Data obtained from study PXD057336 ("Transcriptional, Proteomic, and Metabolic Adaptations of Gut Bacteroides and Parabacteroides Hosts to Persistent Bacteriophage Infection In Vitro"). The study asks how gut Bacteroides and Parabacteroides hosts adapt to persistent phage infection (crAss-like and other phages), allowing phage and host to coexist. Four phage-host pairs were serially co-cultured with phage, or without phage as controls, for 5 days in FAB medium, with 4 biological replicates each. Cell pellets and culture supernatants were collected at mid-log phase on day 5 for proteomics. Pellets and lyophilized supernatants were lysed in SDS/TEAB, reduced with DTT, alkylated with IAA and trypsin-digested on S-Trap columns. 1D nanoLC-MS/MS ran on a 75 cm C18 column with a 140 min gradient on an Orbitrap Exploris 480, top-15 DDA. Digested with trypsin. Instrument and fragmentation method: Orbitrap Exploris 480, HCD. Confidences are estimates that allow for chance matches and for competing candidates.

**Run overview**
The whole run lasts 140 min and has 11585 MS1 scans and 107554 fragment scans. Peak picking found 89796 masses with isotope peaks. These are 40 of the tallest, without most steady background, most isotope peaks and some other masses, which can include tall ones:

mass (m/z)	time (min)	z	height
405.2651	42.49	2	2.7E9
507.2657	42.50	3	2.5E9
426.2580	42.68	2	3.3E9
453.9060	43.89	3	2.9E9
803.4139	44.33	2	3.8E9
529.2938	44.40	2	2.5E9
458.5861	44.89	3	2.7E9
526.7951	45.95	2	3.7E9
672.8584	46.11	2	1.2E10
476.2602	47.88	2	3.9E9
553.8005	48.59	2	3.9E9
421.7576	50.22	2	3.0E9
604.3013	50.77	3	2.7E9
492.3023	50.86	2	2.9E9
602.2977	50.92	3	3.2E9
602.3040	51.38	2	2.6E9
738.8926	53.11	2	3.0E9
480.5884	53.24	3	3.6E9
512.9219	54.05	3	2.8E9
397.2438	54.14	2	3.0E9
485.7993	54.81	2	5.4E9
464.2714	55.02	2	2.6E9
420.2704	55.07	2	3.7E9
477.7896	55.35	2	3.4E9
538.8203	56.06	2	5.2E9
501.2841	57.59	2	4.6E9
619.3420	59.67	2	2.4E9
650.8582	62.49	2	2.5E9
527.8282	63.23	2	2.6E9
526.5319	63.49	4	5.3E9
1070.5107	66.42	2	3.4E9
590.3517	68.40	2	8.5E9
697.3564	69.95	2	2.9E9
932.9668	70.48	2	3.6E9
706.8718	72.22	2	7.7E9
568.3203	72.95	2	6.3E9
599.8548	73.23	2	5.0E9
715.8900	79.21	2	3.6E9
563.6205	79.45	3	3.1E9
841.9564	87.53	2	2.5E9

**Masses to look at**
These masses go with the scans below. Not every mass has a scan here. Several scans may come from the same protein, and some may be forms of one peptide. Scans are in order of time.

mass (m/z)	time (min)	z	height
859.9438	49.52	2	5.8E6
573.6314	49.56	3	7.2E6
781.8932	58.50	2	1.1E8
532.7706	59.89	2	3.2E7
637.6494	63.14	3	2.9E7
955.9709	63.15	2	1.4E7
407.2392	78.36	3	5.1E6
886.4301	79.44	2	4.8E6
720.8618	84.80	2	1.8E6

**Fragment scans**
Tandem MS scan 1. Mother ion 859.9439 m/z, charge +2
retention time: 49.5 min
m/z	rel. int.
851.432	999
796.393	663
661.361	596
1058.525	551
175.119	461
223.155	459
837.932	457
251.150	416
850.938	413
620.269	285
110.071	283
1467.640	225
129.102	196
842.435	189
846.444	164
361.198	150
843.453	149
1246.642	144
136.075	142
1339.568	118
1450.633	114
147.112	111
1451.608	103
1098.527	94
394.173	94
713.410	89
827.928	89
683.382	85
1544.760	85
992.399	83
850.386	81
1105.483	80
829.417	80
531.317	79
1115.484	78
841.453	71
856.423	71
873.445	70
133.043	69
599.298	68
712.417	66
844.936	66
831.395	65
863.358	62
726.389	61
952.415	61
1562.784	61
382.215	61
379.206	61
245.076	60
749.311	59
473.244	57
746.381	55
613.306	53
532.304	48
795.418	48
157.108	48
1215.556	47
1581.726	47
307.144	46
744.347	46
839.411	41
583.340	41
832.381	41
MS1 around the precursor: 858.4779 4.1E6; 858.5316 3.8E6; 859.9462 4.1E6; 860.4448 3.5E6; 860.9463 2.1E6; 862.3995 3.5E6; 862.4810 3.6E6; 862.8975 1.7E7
Matched peaks:
175.12	y1 +R
661.36	y6
873.45	y8 +PD
1246.64	y11 +PIY
1562.78	y15
473.24	b5
683.38	b7 +PI
846.44	b8 +Y
1058.53	b10 +PD
1544.76	b15
157.11	y1-H2O
829.42	b8-NH3
613.31	b12-H2O²⁺
850.94	parent-H2O²⁺
851.43	parent-NH3²⁺
136.08	imm(Y)
Suggested sequence: RSAGTPIYPDANSTLR - 90%
From: Dipeptidyl-peptidase (BILFYP9_01284, A0A6N2T0D2, Bacteroides intestinalis)

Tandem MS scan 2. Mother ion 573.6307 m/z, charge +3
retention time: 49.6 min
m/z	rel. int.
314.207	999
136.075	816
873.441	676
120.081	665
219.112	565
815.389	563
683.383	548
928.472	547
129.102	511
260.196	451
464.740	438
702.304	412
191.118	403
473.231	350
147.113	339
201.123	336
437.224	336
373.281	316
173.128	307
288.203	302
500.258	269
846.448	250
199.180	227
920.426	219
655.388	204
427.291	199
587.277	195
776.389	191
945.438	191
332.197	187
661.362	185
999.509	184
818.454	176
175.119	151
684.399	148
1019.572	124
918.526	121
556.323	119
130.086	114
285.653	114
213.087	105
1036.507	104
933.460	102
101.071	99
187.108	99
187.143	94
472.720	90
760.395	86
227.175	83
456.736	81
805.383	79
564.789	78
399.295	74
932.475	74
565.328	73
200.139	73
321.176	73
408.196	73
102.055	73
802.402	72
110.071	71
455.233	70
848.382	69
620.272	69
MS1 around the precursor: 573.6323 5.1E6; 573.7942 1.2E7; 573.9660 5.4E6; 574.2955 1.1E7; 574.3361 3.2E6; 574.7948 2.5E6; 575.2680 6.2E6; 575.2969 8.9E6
The same neutral mass as scan 1, at another charge and at about the same time. Recurring here: that scan's b7, b8, y1, y6 and y8.
Matched peaks:
175.12	y1 +R
288.20	y2 +L
661.36	y6
776.39	y7 +D
873.44	y8 +P
437.22	y8²⁺
1036.51	y9 +Y
285.65	b6²⁺
683.38	b7 +I
846.45	b8 +Y
455.23	b5-H2O
655.39	a7
818.45	a8
136.08	imm(Y)
Suggested sequence: RSAGTPIYPDANSTLR - 90%
From: Dipeptidyl-peptidase (BILFYP9_01284, A0A6N2T0D2, Bacteroides intestinalis)
Another precursor seems to contribute: FALLDHESSK [z=2] - y1 147.11, b2 219.11, y3 321.18, b3 332.20, y5 587.28, y6 702.30, y7 815.39, y8 928.47, y9 999.51

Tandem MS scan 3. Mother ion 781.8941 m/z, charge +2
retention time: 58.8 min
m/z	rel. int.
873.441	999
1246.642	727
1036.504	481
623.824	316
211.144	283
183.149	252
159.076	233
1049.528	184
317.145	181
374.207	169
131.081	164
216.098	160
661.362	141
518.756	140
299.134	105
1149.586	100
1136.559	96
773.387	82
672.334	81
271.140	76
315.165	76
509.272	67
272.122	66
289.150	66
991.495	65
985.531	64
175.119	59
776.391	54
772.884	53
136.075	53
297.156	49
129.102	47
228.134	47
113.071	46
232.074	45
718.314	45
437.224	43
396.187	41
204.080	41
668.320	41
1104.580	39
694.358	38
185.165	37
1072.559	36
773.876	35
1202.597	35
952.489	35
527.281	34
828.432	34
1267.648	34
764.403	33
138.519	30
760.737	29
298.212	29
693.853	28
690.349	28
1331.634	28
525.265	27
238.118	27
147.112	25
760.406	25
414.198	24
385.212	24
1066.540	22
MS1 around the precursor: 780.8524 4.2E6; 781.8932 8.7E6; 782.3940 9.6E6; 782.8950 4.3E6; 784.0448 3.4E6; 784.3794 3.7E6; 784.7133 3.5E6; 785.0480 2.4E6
Relative to scan 2, the neutral mass is about 156.10 Da lighter. Shared peaks include that scan's y1, y6, y7, y8, y8²⁺ and y9. Shifted by that mass: that scan's b7 to 527.28 (b6 here), b8 to 690.35 (b7 here).
Matched peaks:
175.12	y1 +R
661.36	y6
776.39	y7 +D
873.44	y8 +P
437.22	y8²⁺
1036.50	y9 +Y
518.76	y9²⁺
1149.59	y10 +I
1246.64	y11 +P
623.82	y11²⁺
159.08	b2 +SA
216.10	b3 +G
317.15	b4 +T
414.20	b5 +P
527.28	b6 +I
690.35	b7 +Y
693.85	y13-H2O²⁺
299.13	b4-H2O
396.19	b5-H2O
509.27	b6-H2O
672.33	b7-H2O
131.08	a2
289.15	a4
772.88	parent-H2O²⁺
773.39	parent-NH3²⁺
183.15	internal-PI-CO
211.14	internal-PI
374.21	internal-PIY
136.08	imm(Y)
694.36	y13-H2O²⁺+i
Suggested sequence: SAGTPIYPDANSTLR - 99%
From: Dipeptidyl-peptidase (BILFYP9_01284, A0A6N2T0D2, Bacteroides intestinalis)

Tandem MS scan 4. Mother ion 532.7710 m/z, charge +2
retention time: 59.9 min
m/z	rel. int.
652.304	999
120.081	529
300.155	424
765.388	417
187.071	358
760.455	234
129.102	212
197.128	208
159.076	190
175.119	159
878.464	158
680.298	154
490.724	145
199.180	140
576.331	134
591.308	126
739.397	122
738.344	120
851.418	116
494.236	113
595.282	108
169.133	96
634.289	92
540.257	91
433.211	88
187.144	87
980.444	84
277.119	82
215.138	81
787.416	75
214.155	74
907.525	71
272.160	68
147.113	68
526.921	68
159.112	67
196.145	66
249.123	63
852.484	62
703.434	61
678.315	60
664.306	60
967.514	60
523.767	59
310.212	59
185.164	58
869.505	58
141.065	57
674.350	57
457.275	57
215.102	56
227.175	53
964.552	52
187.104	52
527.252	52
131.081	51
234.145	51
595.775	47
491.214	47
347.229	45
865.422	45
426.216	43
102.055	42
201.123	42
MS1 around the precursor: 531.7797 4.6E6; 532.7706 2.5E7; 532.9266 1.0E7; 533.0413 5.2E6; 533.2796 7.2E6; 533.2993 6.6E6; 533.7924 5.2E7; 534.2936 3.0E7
Matched peaks:
175.12	y1 +R
494.24	y4 +GFD
595.28	y5 +T
652.30	y6 +G
765.39	y7 +I
878.46	y8 +L
187.07	b2 +GE
300.16	b3 +L
634.29	y6-H2O
159.08	a2
272.16	a3
523.77	parent-H2O²⁺
199.18	internal-LI-CO
227.18	internal-LI
102.06	imm(E)
120.08	imm(F)
Suggested sequence: GELIGTGFDR - 99%
From: Dipeptidyl-peptidase (BILFYP9_01284, A0A6N2T0D2, Bacteroides intestinalis)
Another precursor seems to contribute: TGFGSGVIISK [z=2] - y1 147.11, y2 234.15, y3 347.23, y7 703.43, y8 760.46, y9 907.53

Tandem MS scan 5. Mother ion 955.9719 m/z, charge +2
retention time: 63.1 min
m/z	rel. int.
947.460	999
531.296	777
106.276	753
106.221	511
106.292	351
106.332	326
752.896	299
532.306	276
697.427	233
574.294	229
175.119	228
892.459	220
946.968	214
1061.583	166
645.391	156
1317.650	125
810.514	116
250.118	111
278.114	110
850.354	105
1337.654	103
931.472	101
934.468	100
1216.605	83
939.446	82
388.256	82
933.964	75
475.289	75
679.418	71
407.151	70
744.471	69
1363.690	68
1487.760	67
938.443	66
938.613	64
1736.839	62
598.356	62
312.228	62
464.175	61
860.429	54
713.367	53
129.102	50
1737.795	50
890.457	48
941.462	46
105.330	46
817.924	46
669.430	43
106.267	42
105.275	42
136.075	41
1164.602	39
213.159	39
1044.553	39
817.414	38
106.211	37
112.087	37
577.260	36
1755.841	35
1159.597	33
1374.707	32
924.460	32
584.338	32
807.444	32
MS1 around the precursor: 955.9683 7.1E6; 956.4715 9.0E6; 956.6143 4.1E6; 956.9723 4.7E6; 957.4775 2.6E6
Matched peaks:
175.12	y1 +R
574.29	y5
1061.58	y9
531.30	y9²⁺
752.90	y14²⁺
817.41	y15²⁺ +E
278.11	b2 +NY
407.15	b3 +E
464.18	b4 +G
577.26	b5 +L
850.35	b8 +TGD
1337.65	b12
1736.84	b16
713.37	y6-NH3
860.43	y7-NH3
931.47	y8-NH3
1044.55	y9-NH3
1159.60	y10-NH3
1216.61	y11-NH3
1317.65	y12-NH3
1487.76	y14-NH3
250.12	a2
946.97	parent-H2O²⁺
947.46	parent-NH3²⁺
112.09	imm(R-NH3)
136.08	imm(Y)
Suggested sequence: NYEGLTGDIAFRPSSQR - 90%
From: Dipeptidyl-peptidase (BILFYP9_01284, A0A6N2T0D2, Bacteroides intestinalis)

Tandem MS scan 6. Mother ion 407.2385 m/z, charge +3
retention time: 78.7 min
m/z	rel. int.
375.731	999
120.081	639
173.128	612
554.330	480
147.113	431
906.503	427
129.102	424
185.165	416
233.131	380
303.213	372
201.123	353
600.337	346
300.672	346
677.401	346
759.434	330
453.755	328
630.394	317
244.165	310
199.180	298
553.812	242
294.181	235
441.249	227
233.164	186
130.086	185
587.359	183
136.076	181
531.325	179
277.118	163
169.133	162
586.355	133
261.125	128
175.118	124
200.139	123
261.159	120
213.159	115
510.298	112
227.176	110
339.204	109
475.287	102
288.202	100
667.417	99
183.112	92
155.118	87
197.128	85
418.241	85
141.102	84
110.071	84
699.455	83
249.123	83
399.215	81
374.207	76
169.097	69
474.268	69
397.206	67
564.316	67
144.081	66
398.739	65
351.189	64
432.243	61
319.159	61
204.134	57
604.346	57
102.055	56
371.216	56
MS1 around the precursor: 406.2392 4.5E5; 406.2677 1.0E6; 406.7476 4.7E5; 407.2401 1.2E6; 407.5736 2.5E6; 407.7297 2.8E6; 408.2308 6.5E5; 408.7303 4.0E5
Matched peaks:
175.12	y1 +R
303.21	y2 +K
418.24	y3 +D
531.33	y4 +I
630.39	y5 +V
759.43	y6 +E
906.50	y7 +F
453.76	y7²⁺
510.30	y8²⁺ +I
553.81	y9²⁺ +S
201.12	b2 +IS
371.22	y6-H2O²⁺
183.11	b2-H2O
173.13	a2
102.06	imm(E)
120.08	imm(F)
Suggested sequence: ISIFEVIDKR - 99%
From: Dipeptidyl-peptidase (BILFYP9_01284, A0A6N2T0D2, Bacteroides intestinalis)

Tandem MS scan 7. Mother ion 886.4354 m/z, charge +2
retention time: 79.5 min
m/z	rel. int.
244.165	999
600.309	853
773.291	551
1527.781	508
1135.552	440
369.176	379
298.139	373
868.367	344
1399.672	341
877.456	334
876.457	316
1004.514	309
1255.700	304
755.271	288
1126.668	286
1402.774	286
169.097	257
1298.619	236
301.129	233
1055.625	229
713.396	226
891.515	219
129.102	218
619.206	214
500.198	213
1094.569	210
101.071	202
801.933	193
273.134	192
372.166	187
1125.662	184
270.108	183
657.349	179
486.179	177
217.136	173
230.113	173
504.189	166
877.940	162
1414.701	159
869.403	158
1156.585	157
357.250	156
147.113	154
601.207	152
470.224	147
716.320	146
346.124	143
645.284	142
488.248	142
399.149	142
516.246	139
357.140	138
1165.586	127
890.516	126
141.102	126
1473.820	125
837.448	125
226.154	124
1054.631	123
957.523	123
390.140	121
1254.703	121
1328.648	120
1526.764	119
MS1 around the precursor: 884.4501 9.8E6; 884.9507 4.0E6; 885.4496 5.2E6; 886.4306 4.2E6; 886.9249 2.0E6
Matched peaks:
600.31	y5
713.40	y6 +I
876.46	y7 +Y
1004.51	y8 +Q
1135.55	y9 +M
1298.62	y10 +Y
1399.67	y11 +T
217.14	a2
101.07	imm(Q)
877.46	y7+i
Suggested sequence: MLQTYMQYIPAEQR - 90%
From: Dipeptidyl-peptidase (BILFYP9_01284, A0A6N2T0D2, Bacteroides intestinalis)

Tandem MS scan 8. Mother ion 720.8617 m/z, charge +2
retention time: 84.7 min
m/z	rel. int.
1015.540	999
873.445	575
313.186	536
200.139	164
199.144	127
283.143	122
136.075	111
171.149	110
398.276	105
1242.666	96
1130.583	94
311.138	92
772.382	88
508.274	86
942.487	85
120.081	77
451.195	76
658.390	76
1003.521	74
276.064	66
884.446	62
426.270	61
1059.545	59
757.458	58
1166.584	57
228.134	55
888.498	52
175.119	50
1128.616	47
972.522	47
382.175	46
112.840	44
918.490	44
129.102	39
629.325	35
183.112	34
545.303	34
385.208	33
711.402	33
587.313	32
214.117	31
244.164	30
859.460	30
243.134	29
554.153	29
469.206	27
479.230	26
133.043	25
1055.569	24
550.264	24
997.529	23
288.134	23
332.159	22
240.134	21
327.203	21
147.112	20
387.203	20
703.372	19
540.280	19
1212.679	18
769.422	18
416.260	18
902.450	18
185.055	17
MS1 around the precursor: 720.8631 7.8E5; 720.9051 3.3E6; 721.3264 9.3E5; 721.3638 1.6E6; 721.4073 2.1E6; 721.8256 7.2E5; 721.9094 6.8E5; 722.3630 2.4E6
Matched peaks:
175.12	y1 +R
629.33	y5
873.45	y7 +PF
972.52	y8 +V
1059.55	y9 +S
1130.58	y10 +A
311.14	b2 +YF
382.18	b3 +A
469.21	b4 +S
451.20	b4-H2O
550.26	b5-H2O
283.14	a2
120.08	imm(F)
136.08	imm(Y)
Suggested sequence: YFASVPFPEVER - 99%
From: Dipeptidyl-peptidase (BILFYP9_01284, A0A6N2T0D2, Bacteroides intestinalis)
Another precursor seems to contribute: C(cam)DYDMVLEQLR [z=2] - b2 276.06, y3 416.26, y4 545.30, b4 554.15, y5 658.39, y6 757.46, y7 888.50, y8 1003.52, y9 1166.58

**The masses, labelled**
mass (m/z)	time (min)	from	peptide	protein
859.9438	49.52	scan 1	RSAGTPIYPDANSTLR	Dipeptidyl-peptidase (A0A6N2T0D2)
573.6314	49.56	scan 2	RSAGTPIYPDANSTLR	Dipeptidyl-peptidase (A0A6N2T0D2)
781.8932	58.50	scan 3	SAGTPIYPDANSTLR	Dipeptidyl-peptidase (A0A6N2T0D2)
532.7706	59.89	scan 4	GELIGTGFDR	Dipeptidyl-peptidase (A0A6N2T0D2)
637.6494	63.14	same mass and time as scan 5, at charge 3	NYEGLTGDIAFRPSSQR	Dipeptidyl-peptidase (A0A6N2T0D2)
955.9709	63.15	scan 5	NYEGLTGDIAFRPSSQR	Dipeptidyl-peptidase (A0A6N2T0D2)
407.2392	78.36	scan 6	ISIFEVIDKR	Dipeptidyl-peptidase (A0A6N2T0D2)
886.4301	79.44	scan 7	MLQTYMQYIPAEQR	Dipeptidyl-peptidase (A0A6N2T0D2)
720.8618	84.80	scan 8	YFASVPFPEVER	Dipeptidyl-peptidase (A0A6N2T0D2)

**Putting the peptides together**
- Scans 1, 2, 3, 4, 5, 6, 7 and 8: 7 peptides of Dipeptidyl-peptidase (BILFYP9_01284, A0A6N2T0D2, Bacteroides intestinalis). These scans cover residues 441-452, 458-481, 563-578 and 664-690 of its 720 residues.